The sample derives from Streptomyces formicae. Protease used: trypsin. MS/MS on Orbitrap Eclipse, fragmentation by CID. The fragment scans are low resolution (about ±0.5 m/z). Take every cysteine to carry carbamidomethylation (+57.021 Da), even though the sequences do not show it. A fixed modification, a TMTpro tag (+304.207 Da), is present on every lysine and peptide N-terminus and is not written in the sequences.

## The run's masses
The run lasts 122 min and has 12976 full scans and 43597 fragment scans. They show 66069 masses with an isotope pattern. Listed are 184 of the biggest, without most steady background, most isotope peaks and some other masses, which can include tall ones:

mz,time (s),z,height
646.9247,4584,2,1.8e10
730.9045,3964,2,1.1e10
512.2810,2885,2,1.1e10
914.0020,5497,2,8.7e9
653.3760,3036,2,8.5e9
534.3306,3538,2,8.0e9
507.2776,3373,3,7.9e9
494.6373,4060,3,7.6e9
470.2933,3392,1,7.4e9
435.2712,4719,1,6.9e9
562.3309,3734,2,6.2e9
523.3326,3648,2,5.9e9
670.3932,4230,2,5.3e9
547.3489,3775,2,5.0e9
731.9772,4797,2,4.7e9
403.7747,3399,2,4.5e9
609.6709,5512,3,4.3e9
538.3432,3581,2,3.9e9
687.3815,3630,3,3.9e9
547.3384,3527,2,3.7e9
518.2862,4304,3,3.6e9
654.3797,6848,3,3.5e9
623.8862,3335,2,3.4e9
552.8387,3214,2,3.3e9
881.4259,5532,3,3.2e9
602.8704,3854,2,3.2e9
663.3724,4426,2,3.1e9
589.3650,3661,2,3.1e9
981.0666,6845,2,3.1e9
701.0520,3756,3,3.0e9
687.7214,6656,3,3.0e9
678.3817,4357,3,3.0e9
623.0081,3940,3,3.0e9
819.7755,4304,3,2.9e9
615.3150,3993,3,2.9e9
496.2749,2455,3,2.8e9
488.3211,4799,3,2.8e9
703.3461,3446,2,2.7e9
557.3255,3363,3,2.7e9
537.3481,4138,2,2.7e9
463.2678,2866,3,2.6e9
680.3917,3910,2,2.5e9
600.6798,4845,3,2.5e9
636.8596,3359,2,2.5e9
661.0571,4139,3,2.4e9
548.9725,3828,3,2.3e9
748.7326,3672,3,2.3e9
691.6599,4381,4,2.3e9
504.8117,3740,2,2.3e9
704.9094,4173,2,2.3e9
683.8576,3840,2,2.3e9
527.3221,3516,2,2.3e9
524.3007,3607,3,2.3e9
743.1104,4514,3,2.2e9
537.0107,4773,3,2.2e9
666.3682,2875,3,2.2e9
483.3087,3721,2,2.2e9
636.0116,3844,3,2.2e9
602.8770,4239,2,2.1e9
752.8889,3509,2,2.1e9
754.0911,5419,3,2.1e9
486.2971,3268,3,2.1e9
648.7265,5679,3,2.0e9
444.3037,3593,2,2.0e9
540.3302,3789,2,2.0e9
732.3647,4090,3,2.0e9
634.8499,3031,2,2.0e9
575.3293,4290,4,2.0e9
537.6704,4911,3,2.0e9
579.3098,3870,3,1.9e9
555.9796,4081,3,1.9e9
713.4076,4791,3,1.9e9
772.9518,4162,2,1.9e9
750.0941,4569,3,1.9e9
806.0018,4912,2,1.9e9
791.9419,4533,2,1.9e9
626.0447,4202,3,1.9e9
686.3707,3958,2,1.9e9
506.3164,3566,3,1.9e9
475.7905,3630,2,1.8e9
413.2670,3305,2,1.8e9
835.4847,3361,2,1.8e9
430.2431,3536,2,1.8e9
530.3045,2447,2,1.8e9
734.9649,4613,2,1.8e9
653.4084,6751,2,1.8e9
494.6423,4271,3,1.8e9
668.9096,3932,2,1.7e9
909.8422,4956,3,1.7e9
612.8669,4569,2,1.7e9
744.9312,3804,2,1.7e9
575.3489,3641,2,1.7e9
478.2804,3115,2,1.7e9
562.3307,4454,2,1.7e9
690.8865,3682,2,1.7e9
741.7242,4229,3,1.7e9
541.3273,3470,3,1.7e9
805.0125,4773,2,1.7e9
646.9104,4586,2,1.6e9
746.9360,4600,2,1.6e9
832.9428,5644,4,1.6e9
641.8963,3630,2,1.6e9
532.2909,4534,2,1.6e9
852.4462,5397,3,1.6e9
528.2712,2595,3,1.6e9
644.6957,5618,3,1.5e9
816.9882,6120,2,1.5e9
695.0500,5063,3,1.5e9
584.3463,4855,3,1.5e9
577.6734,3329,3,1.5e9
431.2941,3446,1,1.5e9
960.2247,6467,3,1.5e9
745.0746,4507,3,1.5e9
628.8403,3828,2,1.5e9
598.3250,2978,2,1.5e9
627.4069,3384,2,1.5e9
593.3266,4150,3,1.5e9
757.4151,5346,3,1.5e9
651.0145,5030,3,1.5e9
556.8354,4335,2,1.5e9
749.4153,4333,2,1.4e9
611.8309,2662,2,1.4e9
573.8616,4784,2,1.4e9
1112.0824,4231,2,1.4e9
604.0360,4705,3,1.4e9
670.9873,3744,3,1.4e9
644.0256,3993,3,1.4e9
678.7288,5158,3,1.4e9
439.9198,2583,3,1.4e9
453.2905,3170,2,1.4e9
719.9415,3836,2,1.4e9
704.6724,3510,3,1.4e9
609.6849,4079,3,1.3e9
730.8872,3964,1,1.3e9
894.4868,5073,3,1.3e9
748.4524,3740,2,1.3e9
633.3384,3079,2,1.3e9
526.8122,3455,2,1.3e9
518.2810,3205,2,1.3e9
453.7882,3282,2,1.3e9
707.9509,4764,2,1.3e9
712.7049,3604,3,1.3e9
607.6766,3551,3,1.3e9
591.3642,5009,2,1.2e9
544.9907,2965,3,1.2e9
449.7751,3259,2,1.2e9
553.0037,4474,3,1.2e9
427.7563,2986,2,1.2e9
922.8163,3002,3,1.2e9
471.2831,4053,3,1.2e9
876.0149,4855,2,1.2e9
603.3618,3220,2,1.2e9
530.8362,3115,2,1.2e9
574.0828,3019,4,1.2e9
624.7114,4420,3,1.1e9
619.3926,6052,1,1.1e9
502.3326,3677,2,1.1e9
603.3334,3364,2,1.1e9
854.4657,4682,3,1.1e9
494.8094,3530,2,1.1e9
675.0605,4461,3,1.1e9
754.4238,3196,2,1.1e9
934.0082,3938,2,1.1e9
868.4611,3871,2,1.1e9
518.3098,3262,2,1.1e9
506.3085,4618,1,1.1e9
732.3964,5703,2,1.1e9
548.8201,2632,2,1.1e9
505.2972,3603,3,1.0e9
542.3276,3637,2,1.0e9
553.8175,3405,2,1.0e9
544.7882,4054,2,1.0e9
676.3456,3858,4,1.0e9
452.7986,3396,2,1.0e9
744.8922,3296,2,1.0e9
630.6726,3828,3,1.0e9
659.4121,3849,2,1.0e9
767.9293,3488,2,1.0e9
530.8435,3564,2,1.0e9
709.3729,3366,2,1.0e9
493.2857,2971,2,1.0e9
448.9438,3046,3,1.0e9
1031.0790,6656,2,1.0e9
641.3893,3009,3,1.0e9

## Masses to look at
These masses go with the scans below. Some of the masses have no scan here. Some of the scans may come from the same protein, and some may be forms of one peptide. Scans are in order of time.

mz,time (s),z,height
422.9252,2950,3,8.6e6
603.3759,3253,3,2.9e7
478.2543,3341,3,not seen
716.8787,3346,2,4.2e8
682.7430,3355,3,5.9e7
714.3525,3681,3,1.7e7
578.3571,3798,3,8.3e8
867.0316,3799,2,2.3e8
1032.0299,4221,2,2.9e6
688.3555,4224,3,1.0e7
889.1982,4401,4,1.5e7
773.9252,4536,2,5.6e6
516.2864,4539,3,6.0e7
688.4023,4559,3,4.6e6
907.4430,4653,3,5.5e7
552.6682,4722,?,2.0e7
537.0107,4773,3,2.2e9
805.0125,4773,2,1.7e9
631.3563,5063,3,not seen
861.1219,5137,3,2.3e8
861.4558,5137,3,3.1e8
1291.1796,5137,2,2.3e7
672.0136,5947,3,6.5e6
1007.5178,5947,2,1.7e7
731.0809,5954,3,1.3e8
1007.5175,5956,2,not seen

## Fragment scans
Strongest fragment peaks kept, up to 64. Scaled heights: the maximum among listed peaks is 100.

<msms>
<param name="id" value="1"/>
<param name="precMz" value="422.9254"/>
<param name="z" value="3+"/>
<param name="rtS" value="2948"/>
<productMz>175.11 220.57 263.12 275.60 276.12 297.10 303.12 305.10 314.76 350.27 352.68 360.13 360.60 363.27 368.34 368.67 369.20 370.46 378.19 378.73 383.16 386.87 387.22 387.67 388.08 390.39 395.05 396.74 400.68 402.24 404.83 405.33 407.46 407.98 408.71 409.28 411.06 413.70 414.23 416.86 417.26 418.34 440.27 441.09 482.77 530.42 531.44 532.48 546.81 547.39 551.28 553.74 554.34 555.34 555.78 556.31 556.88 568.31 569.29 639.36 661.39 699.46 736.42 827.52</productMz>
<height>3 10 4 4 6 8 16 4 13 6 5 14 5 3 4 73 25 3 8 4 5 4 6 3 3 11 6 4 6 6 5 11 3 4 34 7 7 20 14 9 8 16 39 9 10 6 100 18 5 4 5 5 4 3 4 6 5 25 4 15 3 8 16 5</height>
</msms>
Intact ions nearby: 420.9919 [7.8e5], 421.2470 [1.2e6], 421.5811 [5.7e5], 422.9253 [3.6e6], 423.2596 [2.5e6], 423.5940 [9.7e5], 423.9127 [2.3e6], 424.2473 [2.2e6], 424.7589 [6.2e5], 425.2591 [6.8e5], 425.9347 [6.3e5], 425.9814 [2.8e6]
Best hit: LLPAQHQR (confidence 99%)
Assigned peaks: 175.11 y(1), 303.12 y(2), 440.27 y(3), 220.57 y(3)^2+, 568.31 y(4), 639.36 y(5), 736.42 y(6), 368.67 y(6)^2+, 418.34 b(1), 531.44 b(2), 314.76 b(3)^2+, 699.46 b(4), 350.27 b(4)^2+, 827.52 b(5), 414.23 b(5)^2+, 482.77 b(6)^2+, 546.81 b(7)^2+, 405.33 b(5)-18^2+, 390.39 a(1), 441.09 y(3) isotope, 532.48 b(2) isotope, 569.29 y(4) isotope

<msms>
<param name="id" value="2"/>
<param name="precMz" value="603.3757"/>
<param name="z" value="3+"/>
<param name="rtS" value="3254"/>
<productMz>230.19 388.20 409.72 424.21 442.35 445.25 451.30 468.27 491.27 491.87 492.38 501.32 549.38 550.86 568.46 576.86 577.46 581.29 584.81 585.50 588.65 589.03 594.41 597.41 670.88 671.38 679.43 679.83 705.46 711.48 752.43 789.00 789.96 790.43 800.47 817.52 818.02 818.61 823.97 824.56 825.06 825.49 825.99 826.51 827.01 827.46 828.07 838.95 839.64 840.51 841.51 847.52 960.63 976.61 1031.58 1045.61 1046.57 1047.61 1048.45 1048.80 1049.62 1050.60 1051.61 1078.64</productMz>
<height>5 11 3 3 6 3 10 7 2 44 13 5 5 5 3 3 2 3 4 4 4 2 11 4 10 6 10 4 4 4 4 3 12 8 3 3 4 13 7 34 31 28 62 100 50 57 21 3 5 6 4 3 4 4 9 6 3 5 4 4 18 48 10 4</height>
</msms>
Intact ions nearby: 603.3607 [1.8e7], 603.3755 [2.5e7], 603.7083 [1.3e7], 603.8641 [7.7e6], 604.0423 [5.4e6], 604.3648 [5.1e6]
Best hit: YTAADVKK (confidence 99%)
Assigned peaks: 451.30 y(1), 491.87 y(3)^2+, 549.38 y(4)^2+, 468.27 b(1), 711.48 b(4), 826.51 b(5), 679.43 b(7)^2+

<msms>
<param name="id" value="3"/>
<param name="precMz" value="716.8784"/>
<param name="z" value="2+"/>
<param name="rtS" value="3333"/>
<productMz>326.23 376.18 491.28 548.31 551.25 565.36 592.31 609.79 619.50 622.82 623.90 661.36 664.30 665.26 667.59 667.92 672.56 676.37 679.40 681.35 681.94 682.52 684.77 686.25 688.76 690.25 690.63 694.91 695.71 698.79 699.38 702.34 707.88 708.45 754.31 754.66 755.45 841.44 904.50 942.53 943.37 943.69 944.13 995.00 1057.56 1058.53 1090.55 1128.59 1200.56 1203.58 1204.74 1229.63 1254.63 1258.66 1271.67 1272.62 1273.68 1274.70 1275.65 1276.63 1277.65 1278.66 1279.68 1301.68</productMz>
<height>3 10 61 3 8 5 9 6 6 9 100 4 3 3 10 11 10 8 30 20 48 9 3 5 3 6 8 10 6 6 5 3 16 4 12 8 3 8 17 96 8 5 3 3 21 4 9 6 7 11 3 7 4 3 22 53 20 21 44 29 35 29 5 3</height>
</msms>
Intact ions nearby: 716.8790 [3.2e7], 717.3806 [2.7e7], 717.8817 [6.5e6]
Best hit: ADTSPGAWRPA (confidence 99%)
Assigned peaks: 754.31 y(7), 841.44 y(8), 942.53 y(9), 1057.56 y(10), 376.18 b(1), 491.28 b(2), 592.31 b(3), 679.40 b(4), 904.50 b(7), 1090.55 b(8), 623.90 b(9)^2+, 672.56 b(10)^2+, 326.23 y(3)-17, 661.36 b(4)-18, 1229.63 b(9)-17, 707.88 precursor-18^2+, 943.37 y(9) isotope, 1058.53 y(10) isotope

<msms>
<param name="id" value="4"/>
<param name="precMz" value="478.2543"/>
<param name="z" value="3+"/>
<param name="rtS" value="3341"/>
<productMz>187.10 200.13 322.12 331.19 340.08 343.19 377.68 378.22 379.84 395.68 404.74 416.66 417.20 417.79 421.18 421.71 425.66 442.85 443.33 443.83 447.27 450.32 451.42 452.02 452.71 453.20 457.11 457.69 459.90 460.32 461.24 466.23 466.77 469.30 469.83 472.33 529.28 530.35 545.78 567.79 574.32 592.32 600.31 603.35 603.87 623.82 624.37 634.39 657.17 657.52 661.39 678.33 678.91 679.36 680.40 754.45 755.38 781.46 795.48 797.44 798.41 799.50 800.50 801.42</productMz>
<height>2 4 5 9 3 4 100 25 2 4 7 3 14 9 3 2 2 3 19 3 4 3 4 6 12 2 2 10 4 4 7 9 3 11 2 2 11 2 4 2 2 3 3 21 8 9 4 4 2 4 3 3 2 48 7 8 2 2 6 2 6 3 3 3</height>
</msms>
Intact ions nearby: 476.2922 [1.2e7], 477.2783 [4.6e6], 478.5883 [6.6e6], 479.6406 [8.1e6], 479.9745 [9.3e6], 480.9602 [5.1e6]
Same neutral mass as scan 3, in a different charge state and at about the same time. Recurring here: scan 3's b(3), b(4), b(9)^2+ and y(7).
Best hit: ADTSPGAWRPA (confidence 99%)
Assigned peaks: 343.19 y(3), 600.31 y(5), 754.45 y(7), 377.68 y(7)^2+, 421.18 y(8)^2+, 592.32 b(3), 679.36 b(4), 417.20 b(6)^2+, 452.71 b(7)^2+, 623.82 b(9)^2+, 574.32 b(3)-18, 661.39 b(4)-18, 529.28 y(4) or y(10)^2+, 680.40 b(4) isotope, 755.38 y(7) isotope

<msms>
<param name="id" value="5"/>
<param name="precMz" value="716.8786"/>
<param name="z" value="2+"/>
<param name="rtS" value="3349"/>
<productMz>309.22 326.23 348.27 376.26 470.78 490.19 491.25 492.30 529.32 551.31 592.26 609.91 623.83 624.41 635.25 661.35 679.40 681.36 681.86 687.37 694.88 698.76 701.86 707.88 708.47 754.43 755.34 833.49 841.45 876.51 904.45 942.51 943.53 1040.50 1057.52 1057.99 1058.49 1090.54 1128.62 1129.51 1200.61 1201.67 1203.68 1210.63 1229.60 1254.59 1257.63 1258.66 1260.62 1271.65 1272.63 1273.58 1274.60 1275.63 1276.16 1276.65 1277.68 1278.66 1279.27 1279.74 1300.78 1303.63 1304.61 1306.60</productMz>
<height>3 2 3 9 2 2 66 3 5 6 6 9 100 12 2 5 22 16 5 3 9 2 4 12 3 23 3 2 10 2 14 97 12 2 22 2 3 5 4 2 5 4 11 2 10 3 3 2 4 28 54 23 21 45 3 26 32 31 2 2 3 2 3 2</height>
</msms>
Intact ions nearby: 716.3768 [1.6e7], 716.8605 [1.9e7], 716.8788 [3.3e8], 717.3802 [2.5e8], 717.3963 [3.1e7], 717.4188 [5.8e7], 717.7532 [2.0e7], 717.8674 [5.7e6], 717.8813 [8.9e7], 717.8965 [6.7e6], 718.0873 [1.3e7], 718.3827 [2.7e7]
Same precursor as scan 3 and at about the same time. The peaks in common include scan 3's b(4), b(7), b(8), b(9)^2+, y(7), y(8), y(9) and y(10).
Best hit: ADTSPGAWRPA (confidence 99%)
Assigned peaks: 529.32 y(4), 754.43 y(7), 841.45 y(8), 942.51 y(9), 1057.52 y(10), 376.26 b(1), 491.25 b(2), 592.26 b(3), 679.40 b(4), 833.49 b(6), 904.45 b(7), 1090.54 b(8), 623.83 b(9)^2+, 326.23 y(3)-17, 1040.50 y(10)-17, 661.35 b(4)-18, 1229.60 b(9)-17, 348.27 a(1), 876.51 a(7), 707.88 precursor-18^2+, 492.30 b(2) isotope, 755.34 y(7) isotope, 943.53 y(9) isotope

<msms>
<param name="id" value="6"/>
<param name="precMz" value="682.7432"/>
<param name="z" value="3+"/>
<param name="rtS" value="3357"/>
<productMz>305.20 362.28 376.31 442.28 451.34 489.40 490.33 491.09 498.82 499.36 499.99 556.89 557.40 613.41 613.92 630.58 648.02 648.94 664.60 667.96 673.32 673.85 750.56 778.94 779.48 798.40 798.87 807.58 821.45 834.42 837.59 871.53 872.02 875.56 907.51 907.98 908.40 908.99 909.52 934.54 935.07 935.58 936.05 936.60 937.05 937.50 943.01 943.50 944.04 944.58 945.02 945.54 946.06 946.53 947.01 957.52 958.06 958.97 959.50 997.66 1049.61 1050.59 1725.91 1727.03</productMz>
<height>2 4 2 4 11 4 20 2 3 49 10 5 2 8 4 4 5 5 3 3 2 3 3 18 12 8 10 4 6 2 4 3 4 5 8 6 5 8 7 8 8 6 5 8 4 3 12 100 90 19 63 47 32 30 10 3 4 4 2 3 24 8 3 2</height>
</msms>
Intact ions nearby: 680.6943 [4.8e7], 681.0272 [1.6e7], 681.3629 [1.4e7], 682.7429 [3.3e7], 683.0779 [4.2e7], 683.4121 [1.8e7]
Best hit: GQPYALDNKK (confidence 99%)
Assigned peaks: 451.34 y(1), 997.66 y(3), 499.36 y(3)^2+, 613.41 y(5)^2+, 778.94 y(8)^2+, 362.28 b(1), 490.33 b(2), 750.56 b(4), 821.45 b(5), 934.54 b(6), 1049.61 b(7), 798.87 b(9)^2+, 1050.59 b(7) isotope

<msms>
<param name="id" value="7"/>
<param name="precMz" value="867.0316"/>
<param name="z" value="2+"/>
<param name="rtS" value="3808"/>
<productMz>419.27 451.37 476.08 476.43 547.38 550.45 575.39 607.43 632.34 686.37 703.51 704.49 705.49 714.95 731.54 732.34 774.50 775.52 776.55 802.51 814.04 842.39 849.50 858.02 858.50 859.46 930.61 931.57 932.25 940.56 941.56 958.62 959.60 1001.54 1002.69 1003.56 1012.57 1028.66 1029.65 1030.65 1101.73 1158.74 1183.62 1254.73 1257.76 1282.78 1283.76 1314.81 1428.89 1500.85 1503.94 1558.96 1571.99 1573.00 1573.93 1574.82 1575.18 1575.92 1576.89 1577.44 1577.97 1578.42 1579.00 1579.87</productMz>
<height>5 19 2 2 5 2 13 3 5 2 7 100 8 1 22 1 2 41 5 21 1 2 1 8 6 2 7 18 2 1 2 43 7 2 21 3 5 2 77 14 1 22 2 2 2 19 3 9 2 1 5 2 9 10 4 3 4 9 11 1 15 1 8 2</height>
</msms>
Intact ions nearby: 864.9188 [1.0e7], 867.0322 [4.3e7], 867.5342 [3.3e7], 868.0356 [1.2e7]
Best hit: NGVGVAGVAPGVK (confidence 99%)
Assigned peaks: 451.37 y(1), 550.45 y(2), 607.43 y(3), 704.49 y(4), 775.52 y(5), 931.57 y(7), 1002.69 y(8), 1158.74 y(10), 1257.76 y(11), 1314.81 y(12), 419.27 b(1), 476.43 b(2), 575.39 b(3), 632.34 b(4), 731.54 b(5), 802.51 b(6), 958.62 b(8), 1029.65 b(9), 1282.78 b(12), 940.56 b(8)-18, 1012.57 b(9)-17, 547.38 a(3), 703.51 a(5), 930.61 a(8), 858.02 precursor-18^2+, 705.49 y(4) isotope, 732.34 b(5) isotope, 776.55 y(5) isotope, 959.60 b(8) isotope, 1003.56 y(8) isotope, 1030.65 b(9) isotope, 1283.76 b(12) isotope

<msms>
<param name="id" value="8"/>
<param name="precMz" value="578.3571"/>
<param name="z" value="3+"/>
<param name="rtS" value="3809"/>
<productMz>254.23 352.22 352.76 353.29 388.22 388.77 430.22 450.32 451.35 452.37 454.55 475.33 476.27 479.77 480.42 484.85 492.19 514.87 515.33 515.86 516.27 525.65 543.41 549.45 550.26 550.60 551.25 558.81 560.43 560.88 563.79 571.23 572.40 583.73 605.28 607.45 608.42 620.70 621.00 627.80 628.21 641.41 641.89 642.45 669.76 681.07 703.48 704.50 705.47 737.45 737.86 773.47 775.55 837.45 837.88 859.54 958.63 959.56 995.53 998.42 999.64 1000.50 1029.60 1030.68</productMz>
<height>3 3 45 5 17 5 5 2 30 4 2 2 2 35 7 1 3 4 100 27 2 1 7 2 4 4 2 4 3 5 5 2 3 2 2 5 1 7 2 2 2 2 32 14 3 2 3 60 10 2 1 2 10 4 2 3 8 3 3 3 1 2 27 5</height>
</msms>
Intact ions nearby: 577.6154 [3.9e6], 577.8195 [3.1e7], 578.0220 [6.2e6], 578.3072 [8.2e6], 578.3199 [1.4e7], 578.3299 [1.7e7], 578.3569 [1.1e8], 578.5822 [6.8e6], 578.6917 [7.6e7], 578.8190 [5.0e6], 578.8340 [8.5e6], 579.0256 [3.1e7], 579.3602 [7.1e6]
Same neutral mass as scan 7, in a different charge state and at about the same time. Recurring here: scan 7's b(8), b(9), y(1), y(3), y(4) and y(5).
Best hit: NGVGVAGVAPGVK (confidence 90%) / NGVGAVGVAPGVK (confidence 10%)
Two adjacent residues could be the other way round.
Assigned peaks (best match): 451.35 y(1), 607.45 y(3), 704.50 y(4), 352.76 y(4)^2+, 775.55 y(5), 388.22 y(5)^2+, 859.54 b(7), 958.63 b(8), 479.77 b(8)^2+, 1029.60 b(9), 515.33 b(9)^2+, 641.89 b(12)^2+, 703.48 a(5), 452.37 y(1) isotope, 608.42 y(3) isotope, 705.47 y(4) isotope, 959.56 b(8) isotope, 1030.68 b(9) isotope

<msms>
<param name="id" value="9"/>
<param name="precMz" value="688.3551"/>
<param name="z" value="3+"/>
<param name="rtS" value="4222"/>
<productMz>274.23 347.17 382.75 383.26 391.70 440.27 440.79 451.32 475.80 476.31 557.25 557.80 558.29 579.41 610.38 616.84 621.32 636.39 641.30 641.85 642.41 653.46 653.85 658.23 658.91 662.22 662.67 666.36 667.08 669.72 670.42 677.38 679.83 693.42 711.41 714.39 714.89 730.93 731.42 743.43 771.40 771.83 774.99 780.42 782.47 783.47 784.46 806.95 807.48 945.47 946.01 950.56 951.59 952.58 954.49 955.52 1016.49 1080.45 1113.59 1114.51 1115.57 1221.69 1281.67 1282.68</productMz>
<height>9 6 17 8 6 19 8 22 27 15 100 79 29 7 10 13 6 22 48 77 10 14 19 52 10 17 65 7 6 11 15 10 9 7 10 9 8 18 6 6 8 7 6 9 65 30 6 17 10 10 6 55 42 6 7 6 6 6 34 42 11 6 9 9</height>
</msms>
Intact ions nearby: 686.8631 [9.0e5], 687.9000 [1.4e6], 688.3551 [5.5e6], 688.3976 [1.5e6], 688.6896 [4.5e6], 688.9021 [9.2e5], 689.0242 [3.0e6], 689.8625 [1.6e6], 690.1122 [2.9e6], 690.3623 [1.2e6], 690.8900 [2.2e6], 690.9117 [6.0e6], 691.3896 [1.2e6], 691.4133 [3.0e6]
Best hit: YAATAPAPPSADWADVR (confidence 90%)
Assigned peaks: 274.23 y(2), 1016.49 y(9), 1113.59 y(10), 557.25 y(10)^2+, 1281.67 y(12), 641.30 y(12)^2+, 610.38 b(3), 711.41 b(4), 782.47 b(5), 950.56 b(7), 945.47 b(16)^2+, 743.43 y(6)-18, 451.32 y(8)-18^2+, 693.42 b(4)-18, 440.27 a(1) or b(6)^2+, 783.47 b(5) isotope, 951.59 b(7) isotope

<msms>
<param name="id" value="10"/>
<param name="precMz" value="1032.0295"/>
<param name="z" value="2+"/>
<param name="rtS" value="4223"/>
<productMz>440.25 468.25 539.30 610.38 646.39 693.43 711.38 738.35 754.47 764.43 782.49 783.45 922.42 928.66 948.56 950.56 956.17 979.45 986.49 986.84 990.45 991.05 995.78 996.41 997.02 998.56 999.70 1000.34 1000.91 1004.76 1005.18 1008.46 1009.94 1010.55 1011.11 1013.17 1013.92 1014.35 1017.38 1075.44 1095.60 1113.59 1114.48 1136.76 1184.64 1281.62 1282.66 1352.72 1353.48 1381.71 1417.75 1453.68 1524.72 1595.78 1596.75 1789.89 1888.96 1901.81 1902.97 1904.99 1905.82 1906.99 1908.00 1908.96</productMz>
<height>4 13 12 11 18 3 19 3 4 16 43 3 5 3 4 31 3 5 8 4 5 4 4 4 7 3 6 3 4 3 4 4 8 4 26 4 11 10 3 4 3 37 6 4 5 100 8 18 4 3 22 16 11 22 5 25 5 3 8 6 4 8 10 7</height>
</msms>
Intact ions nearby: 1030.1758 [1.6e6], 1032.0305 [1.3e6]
Same neutral mass as scan 9, in a different charge state and at about the same time. The peaks in common include scan 9's b(3), b(4), b(5), b(7), y(10) and y(12).
Best hit: YAATAPAPPSADWADVR (confidence 99%)
Assigned peaks: 646.39 y(5), 1113.59 y(10), 1184.64 y(11), 1281.62 y(12), 1352.72 y(13), 1453.68 y(14), 1524.72 y(15), 1595.78 y(16), 468.25 b(1), 539.30 b(2), 610.38 b(3), 711.38 b(4), 782.49 b(5), 950.56 b(7), 1417.75 b(12), 1789.89 b(15), 1888.96 b(16), 998.56 y(9)-18, 1095.60 y(10)-18, 693.43 b(4)-18, 764.43 b(5)-18, 440.25 a(1), 754.47 a(5), 783.45 b(5) isotope, 1114.48 y(10) isotope, 1282.66 y(12) isotope, 1596.75 y(16) isotope

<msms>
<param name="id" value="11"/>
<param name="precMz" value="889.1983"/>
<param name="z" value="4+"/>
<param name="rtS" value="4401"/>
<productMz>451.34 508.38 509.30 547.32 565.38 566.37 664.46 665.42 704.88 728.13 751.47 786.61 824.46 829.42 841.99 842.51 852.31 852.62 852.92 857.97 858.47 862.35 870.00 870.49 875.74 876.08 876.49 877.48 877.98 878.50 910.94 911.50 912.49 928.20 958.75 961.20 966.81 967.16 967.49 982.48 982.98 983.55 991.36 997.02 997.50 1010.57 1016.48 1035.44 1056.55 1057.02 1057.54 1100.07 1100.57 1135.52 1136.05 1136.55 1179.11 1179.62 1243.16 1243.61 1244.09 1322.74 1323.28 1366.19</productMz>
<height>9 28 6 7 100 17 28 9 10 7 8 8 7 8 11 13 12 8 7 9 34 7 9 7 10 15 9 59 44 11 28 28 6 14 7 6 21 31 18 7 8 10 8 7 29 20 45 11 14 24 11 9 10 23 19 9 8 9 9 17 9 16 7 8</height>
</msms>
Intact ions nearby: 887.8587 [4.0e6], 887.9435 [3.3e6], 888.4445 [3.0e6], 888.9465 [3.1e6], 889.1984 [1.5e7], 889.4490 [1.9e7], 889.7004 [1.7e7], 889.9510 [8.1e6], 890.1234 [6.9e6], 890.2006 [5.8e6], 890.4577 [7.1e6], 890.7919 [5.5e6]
Best hit: VIDTGVDDTHPDLAPNFSASQSASCVGGK (confidence 99%)
Assigned peaks: 451.34 y(1), 508.38 y(2), 565.38 y(3), 664.46 y(4), 824.46 y(5), 911.50 y(6), 982.48 y(7), 852.31 y(14)^2+, 728.13 b(11)^2+, 841.99 b(13)^2+, 877.48 b(14)^2+, 982.98 b(16)^2+, 1057.02 b(17)^2+, 1100.07 b(18)^2+, 1135.52 b(19)^2+, 1179.11 b(20)^2+, 1243.16 b(21)^2+, 547.32 y(3)-18, 509.30 y(2) isotope, 566.37 y(3) isotope, 665.42 y(4) isotope, 912.49 y(6) isotope

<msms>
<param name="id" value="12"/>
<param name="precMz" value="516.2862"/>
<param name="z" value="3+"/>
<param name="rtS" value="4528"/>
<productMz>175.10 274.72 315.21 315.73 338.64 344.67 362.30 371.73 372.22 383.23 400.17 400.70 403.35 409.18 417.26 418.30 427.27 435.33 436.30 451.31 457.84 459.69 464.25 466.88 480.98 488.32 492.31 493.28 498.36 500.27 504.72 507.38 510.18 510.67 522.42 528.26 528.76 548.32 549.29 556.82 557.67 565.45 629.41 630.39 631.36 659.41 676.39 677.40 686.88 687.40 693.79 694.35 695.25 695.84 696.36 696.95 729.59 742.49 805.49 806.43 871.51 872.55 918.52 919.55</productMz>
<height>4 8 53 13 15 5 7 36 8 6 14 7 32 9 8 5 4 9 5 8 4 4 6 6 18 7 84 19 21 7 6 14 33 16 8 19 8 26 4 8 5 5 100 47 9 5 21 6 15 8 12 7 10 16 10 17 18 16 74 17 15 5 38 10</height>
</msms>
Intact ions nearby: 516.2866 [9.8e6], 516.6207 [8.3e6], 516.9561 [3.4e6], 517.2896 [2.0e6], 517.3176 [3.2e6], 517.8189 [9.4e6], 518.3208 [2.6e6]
Best hit: GWQEIHGFLR (confidence 99%)
Assigned peaks: 175.10 y(1), 435.33 y(3), 492.31 y(4), 629.41 y(5), 315.21 y(5)^2+, 742.49 y(6), 371.73 y(6)^2+, 871.51 y(7), 500.27 y(8)^2+, 362.30 b(1), 548.32 b(2), 676.39 b(3), 805.49 b(4), 403.35 b(4)^2+, 918.52 b(5), 459.69 b(5)^2+, 528.26 b(6)^2+, 556.82 b(7)^2+, 686.88 b(9)^2+, 417.26 y(3)-18, 427.27 y(7)-18^2+, 659.41 b(3)-17, 510.18 precursor-18^3+, 493.28 y(4) isotope, 549.29 b(2) isotope, 677.40 b(3) isotope, 806.43 b(4) isotope, 872.55 y(7) isotope, 919.55 b(5) isotope

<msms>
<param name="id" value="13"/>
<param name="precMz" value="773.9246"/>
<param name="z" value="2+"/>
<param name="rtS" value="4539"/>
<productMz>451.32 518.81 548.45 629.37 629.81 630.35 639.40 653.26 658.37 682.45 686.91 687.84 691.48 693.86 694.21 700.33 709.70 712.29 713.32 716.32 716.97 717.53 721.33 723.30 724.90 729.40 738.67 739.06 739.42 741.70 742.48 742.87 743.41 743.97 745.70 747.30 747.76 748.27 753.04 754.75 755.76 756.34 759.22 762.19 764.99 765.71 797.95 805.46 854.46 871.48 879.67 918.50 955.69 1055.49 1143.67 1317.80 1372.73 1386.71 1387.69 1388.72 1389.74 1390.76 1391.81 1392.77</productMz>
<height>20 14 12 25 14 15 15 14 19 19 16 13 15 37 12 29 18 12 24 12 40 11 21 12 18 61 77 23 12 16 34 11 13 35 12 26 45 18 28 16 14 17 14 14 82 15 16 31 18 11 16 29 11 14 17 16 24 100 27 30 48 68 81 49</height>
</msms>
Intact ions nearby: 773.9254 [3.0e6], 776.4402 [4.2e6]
Same neutral mass as scan 12, at another charge and at about the same time. Shared peaks include that scan's b(4), b(5), y(5), y(6) and y(7).
Best hit: GWQEIHGFLR (confidence 99%)
Assigned peaks: 629.37 y(5), 742.48 y(6), 871.48 y(7), 805.46 b(4), 918.50 b(5), 1055.49 b(6), 1372.73 b(9), 854.46 y(7)-17, 658.37 b(3)-18, 764.99 precursor-18^2+

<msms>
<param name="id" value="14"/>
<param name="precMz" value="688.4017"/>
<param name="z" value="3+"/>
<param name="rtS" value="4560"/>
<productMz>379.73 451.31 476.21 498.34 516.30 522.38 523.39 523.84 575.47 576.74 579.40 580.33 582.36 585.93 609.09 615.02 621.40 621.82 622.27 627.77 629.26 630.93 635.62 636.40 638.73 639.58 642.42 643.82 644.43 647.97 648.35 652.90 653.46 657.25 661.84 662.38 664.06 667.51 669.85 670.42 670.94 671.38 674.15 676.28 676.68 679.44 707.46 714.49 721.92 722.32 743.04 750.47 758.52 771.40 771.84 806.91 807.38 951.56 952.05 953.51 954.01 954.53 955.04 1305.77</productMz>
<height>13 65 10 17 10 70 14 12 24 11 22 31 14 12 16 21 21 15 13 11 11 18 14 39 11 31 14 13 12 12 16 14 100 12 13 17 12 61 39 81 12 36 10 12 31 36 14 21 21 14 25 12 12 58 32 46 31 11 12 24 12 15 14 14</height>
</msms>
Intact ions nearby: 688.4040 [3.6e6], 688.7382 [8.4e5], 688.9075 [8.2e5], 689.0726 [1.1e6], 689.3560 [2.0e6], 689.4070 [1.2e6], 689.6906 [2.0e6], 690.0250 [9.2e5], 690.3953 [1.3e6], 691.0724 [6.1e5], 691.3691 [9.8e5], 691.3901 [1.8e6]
Best hit: FQAVANN(deam)LAAHVAK (confidence 50%) / FQAVAN(deam)NLAAHVAK (confidence 45%)
The site of the modification is ambiguous.
Assigned peaks (best match): 451.31 y(1), 522.38 y(2), 621.40 y(3), 758.52 y(4), 379.73 y(4)^2+, 621.82 y(9)^2+, 657.25 y(10)^2+, 580.33 b(2), 750.47 b(4), 582.36 b(8)^2+, 1305.77 b(10), 653.46 b(10)^2+, 721.92 b(11)^2+, 771.40 b(12)^2+, 807.38 b(13)^2+, 644.43 b(10)-18^2+, 523.39 y(2) isotope

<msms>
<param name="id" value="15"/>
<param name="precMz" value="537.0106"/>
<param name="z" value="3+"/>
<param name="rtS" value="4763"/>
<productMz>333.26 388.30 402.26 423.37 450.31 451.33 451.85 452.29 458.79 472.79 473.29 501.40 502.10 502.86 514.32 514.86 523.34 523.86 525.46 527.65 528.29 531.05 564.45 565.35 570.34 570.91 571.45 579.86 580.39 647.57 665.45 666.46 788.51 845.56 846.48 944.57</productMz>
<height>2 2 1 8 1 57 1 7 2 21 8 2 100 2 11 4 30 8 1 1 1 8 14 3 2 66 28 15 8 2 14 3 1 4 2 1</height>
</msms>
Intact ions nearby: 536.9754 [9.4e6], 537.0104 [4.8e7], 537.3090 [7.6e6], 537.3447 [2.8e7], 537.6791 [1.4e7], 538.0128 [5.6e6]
Best hit: VLAEAGVTLK (confidence 99%)
Assigned peaks: 451.33 y(1), 564.45 y(2), 665.45 y(3), 845.56 b(6), 423.37 b(6)^2+, 472.79 b(7)^2+, 523.34 b(8)^2+, 579.86 b(9)^2+, 514.32 b(8)-18^2+, 570.91 b(9)-18^2+, 531.05 precursor-18^3+, 565.35 y(2) isotope, 666.46 y(3) isotope, 846.48 b(6) isotope

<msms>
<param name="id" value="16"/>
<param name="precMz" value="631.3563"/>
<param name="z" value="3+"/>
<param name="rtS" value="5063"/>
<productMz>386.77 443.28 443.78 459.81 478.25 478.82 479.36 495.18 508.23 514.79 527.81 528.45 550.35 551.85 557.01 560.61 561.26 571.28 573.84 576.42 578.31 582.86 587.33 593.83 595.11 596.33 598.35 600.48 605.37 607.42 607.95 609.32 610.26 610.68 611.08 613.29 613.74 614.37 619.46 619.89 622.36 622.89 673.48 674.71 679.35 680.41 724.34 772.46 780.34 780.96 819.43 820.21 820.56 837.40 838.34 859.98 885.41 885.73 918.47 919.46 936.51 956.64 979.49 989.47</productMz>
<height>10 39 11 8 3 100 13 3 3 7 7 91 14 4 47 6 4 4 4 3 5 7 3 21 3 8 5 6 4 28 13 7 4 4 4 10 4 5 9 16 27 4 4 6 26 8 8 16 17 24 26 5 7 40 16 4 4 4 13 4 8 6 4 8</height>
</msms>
Best hit: TPLGVIAVGTGNDFAR (confidence 99%)
Assigned peaks: 508.23 y(4), 622.36 y(5), 679.35 y(6), 780.34 y(7), 837.40 y(8), 936.51 y(9), 673.48 b(4), 772.46 b(5), 386.77 b(5)^2+, 885.73 b(6), 443.28 b(6)^2+, 956.64 b(7), 478.82 b(7)^2+, 528.45 b(8)^2+, 557.01 b(9)^2+, 607.42 b(10)^2+, 819.43 y(8)-18, 918.47 y(9)-18, 680.41 y(6) isotope, 838.34 y(8) isotope

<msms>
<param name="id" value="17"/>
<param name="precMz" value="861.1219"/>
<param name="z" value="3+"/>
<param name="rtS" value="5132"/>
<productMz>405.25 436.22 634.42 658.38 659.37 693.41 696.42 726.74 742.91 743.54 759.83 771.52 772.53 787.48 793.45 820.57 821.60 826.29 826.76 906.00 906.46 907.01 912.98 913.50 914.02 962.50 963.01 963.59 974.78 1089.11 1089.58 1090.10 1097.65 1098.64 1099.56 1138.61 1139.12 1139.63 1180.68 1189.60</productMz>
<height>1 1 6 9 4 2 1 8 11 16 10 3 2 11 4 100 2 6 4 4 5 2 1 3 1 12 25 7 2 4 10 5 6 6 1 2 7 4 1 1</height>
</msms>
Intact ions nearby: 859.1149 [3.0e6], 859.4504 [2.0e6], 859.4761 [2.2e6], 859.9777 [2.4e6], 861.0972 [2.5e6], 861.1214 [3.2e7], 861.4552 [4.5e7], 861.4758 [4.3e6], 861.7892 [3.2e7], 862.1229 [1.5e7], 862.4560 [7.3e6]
Best hit: TIDPHECLDVPTQLPGVVTVS (confidence 90%)
Assigned peaks: 658.38 y(7), 771.52 y(8), 1097.65 y(11), 974.78 y(18)^2+, 634.42 b(3), 742.91 b(10)^2+, 906.00 b(13)^2+, 962.50 b(14)^2+, 1138.61 b(18)^2+, 1139.63 b(7)-18, 659.37 y(7) isotope

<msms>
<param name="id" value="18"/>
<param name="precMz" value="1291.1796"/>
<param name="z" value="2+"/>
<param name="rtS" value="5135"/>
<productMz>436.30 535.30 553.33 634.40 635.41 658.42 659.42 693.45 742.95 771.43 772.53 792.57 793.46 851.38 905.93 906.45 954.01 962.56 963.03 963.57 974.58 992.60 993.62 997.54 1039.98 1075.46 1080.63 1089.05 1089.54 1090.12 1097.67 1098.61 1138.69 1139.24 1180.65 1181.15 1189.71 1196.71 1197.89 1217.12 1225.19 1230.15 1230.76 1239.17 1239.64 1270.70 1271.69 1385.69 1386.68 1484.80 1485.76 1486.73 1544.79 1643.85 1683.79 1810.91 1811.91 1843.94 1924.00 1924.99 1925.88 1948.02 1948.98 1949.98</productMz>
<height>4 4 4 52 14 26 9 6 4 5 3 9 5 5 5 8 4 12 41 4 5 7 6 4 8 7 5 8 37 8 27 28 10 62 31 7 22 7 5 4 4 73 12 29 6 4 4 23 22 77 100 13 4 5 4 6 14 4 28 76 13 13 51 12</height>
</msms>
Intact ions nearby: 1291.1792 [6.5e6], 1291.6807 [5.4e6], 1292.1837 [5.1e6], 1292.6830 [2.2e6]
The same neutral mass as scan 17, in a different charge state and at about the same time. Recurring here: scan 17's b(10)^2+, b(13)^2+, b(14)^2+, b(18)^2+, y(7), y(8), y(11) and y(18)^2+.
Best hit: TIDPHECLDVPTQLPGVVTVS (confidence 99%)
Assigned peaks: 658.42 y(7), 771.43 y(8), 1097.67 y(11), 1196.71 y(12), 1948.02 y(18), 974.58 y(18)^2+, 634.40 b(3), 997.54 b(6), 1270.70 b(8), 1385.69 b(9), 1484.80 b(10), 742.95 b(10)^2+, 1810.91 b(13), 905.93 b(13)^2+, 1924.00 b(14), 962.56 b(14)^2+, 1089.54 b(17)^2+, 1138.69 b(18)^2+, 1080.63 y(11)-17, 635.41 b(3) isotope, 659.42 y(7) isotope, 1197.89 y(12) isotope, 1271.69 b(8) isotope, 1386.68 b(9) isotope

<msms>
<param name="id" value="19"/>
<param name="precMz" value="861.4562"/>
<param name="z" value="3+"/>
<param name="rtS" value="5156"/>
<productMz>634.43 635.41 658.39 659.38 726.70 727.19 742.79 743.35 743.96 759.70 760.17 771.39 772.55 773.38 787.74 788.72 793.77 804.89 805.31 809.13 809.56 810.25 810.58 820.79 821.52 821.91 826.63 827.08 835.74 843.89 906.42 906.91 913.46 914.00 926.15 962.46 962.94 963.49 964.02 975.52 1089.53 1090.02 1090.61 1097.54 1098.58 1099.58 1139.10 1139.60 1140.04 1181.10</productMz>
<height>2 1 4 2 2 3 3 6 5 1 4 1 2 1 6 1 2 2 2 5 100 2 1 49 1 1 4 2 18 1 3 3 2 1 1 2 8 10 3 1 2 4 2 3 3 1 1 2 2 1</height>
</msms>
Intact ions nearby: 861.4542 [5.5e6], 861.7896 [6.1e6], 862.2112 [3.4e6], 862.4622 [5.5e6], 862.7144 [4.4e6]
Best hit: no confident match

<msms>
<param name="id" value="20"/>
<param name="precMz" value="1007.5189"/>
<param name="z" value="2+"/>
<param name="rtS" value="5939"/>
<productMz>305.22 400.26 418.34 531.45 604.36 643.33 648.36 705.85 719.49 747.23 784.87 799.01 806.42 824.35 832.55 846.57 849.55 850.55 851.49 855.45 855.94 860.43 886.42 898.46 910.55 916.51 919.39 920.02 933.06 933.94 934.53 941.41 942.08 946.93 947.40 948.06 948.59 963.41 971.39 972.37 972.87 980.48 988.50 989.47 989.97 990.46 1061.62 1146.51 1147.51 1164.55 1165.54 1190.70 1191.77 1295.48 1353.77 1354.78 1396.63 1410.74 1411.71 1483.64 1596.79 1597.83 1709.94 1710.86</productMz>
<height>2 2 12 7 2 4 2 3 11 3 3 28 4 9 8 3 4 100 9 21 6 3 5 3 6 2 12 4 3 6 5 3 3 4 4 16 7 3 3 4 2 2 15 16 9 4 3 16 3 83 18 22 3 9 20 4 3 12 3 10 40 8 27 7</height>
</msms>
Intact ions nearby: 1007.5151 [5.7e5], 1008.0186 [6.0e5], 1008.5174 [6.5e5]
Best hit: ILSTMPGGEYGWLQGT (confidence 99%)
Assigned peaks: 305.22 y(3), 604.36 y(5), 824.35 y(7), 1164.55 y(11), 1295.48 y(12), 1396.63 y(13), 1483.64 y(14), 1596.79 y(15), 531.45 b(2), 719.49 b(4), 850.55 b(5), 1061.62 b(8), 1190.70 b(9), 1353.77 b(10), 1410.74 b(11), 1709.94 b(13), 400.26 y(4)-18, 643.33 y(6)-18, 806.42 y(7)-18, 1146.51 y(11)-18, 832.55 b(5)-18, 418.34 b(1) or y(4), 851.49 b(5) isotope, 1165.54 y(11) isotope, 1191.77 b(9) isotope, 1354.78 b(10) isotope, 1411.71 b(11) isotope, 1597.83 y(15) isotope, 1710.86 b(13) isotope

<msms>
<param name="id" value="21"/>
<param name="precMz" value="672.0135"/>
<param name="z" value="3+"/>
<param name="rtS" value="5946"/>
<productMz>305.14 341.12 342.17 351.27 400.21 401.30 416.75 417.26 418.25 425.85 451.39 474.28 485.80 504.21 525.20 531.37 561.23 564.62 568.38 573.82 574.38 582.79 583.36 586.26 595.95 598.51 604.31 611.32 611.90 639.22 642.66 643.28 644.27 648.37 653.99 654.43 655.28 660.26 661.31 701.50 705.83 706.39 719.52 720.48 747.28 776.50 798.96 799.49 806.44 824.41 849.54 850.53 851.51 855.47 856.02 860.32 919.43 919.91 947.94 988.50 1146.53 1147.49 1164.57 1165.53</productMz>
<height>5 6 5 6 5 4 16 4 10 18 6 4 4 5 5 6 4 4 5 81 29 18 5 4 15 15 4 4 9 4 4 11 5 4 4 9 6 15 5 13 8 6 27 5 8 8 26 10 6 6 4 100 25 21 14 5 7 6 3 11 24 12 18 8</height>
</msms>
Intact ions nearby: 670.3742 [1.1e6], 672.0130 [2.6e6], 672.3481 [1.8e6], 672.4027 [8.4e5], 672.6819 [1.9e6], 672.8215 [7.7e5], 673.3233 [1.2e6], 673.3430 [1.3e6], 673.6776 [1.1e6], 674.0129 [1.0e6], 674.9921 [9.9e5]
The same neutral mass as scan 20, at another charge and at about the same time. The peaks in common include scan 20's b(4), b(5), y(3), y(5), y(7) and y(11).
Best hit: ILSTMPGGEYGWLQGT (confidence 99%)
Assigned peaks: 305.14 y(3), 418.25 y(4), 604.31 y(5), 824.41 y(7), 1164.57 y(11), 719.52 b(4), 850.53 b(5), 425.85 b(5)^2+, 595.95 b(9)^2+, 798.96 b(12)^2+, 855.47 b(13)^2+, 400.21 y(4)-18, 643.28 y(6)-18, 806.44 y(7)-18, 1146.53 y(11)-18, 573.82 y(11)-18^2+, 701.50 b(4)-18, 644.27 y(6)-18 isotope, 720.48 b(4) isotope, 851.51 b(5) isotope, 1147.49 y(11)-18 isotope, 1165.53 y(11) isotope

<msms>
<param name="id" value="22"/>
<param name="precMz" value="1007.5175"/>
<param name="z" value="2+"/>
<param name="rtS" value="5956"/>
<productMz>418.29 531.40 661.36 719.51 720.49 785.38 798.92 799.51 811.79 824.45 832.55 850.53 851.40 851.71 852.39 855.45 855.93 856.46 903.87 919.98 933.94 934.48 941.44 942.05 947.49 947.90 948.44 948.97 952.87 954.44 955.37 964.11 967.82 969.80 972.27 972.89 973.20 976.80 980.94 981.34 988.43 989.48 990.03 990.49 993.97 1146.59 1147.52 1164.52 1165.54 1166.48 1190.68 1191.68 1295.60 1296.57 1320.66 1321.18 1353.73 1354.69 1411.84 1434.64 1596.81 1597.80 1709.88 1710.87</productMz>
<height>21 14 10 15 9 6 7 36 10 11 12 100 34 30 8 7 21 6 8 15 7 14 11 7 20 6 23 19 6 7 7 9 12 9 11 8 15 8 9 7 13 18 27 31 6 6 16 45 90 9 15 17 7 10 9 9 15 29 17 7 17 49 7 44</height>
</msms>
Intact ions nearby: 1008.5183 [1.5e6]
The same neutral mass as scan 21, at another charge and at about the same time. Shared peaks include that scan's b(4), b(5), y(7) and y(11).
Best hit: ILSTMPGGEYGWLQGT (confidence 99%)
Assigned peaks: 661.36 y(6), 824.45 y(7), 1164.52 y(11), 1295.60 y(12), 531.40 b(2), 719.51 b(4), 850.53 b(5), 947.49 b(6), 1190.68 b(9), 1353.73 b(10), 1709.88 b(13), 1146.59 y(11)-18, 1147.52 y(11)-17, 832.55 b(5)-18, 418.29 y(4) or b(1), 1596.81 y(15) or b(12), 720.49 b(4) isotope, 851.40 b(5) isotope

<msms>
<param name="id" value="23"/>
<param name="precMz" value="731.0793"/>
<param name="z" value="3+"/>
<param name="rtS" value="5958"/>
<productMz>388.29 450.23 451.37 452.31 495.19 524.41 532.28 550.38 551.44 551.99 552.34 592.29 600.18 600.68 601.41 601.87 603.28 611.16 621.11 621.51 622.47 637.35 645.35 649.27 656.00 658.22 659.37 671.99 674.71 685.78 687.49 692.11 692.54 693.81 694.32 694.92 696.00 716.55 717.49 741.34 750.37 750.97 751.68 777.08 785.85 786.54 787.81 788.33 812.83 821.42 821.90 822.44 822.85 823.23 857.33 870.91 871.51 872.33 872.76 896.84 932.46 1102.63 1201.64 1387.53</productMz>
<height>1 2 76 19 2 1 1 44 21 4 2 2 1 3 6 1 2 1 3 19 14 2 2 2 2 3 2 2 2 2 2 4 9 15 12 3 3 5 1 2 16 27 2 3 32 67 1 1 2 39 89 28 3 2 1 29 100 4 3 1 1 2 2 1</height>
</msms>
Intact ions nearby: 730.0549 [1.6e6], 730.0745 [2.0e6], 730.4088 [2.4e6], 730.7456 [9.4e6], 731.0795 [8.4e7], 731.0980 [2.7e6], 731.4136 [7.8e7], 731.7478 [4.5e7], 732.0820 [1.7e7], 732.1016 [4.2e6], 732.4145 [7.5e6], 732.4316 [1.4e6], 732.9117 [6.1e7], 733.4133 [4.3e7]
Best hit: N(deam)GFYGSGLVDALAAVK (confidence 60%)
Assigned peaks: 451.37 y(1), 550.38 y(2), 621.51 y(3), 692.54 y(4), 674.71 y(11)^2+, 693.81 b(11)^2+, 750.37 b(12)^2+, 785.85 b(13)^2+, 821.90 b(14)^2+, 870.91 b(15)^2+, 649.27 b(10)-18^2+, 777.08 b(13)-18^2+, 452.31 y(1) isotope

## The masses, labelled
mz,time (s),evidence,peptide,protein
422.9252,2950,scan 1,LLPAQHQR,Uncharacterized protein (A0A291QHV7)
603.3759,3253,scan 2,YTAADVKK,tsf
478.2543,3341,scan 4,ADTSPGAWRPA,Secreted subtilisin-like protease (A0A291Q4X0)
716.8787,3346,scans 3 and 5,ADTSPGAWRPA,Secreted subtilisin-like protease (A0A291Q4X0)
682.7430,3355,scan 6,GQPYALDNKK,tsf
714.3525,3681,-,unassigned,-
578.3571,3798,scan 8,NGVGVAGVAPGVK,Secreted subtilisin-like protease (A0A291Q4X0)
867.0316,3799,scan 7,NGVGVAGVAPGVK,Secreted subtilisin-like protease (A0A291Q4X0)
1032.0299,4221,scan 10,YAATAPAPPSADWADVR,Uncharacterized protein (A0A291QHV7)
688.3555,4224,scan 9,YAATAPAPPSADWADVR,Uncharacterized protein (A0A291QHV7)
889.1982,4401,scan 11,VIDTGVDDTHPDLAPNFSASQSASCVGGK,Secreted subtilisin-like protease (A0A291Q4X0)
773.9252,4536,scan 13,GWQEIHGFLR,Uncharacterized protein (A0A291QHV7)
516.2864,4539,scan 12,GWQEIHGFLR,Uncharacterized protein (A0A291QHV7)
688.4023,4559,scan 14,FQAVANN(deam)LAAHVAK (site uncertain),tsf
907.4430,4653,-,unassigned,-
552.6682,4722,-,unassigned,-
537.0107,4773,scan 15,VLAEAGVTLK,tsf
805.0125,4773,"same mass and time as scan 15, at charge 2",VLAEAGVTLK,tsf
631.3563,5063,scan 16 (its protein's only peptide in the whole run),TPLGVIAVGTGNDFAR,Diacylglycerol kinase-related protein (A0A291Q400) (rests on one peptide)
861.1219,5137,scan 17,TIDPHECLDVPTQLPGVVTVS,Secreted subtilisin-like protease (A0A291Q4X0)
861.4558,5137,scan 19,unassigned,-
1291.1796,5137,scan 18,TIDPHECLDVPTQLPGVVTVS,Secreted subtilisin-like protease (A0A291Q4X0)
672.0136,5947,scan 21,ILSTMPGGEYGWLQGT,Secreted subtilisin-like protease (A0A291Q4X0)
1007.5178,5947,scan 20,ILSTMPGGEYGWLQGT,Secreted subtilisin-like protease (A0A291Q4X0)
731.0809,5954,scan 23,N(deam)GFYGSGLVDALAAVK (uncertain),"Secreted subtilisin-like protease (A0A291Q4X0), if the peptide is right"
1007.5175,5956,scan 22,ILSTMPGGEYGWLQGT,Secreted subtilisin-like protease (A0A291Q4X0)

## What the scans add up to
- Scans 1, 9, 10, 12 and 13: 3 peptides of Uncharacterized protein (KY5_6372, A0A291QHV7). These scans cover residues 441-448, 528-537 and 590-606 of its 693 residues.
- Scans 2, 6, 14 and 15: 4 peptides of Elongation factor Ts (tsf, A0A291QGI1). These scans cover residues 4-11, 91-104, 246-255 and 260-269 of its 278 residues.
- Scans 3, 4, 5, 7, 8, 11, 17, 18, 20, 21 and 22: 5 peptides of Secreted subtilisin-like protease (KY5_1731, A0A291Q4X0). These scans cover residues 182-221, 240-252, 357-377 and 419-434 of its 513 residues. Scan 23 may belong here too.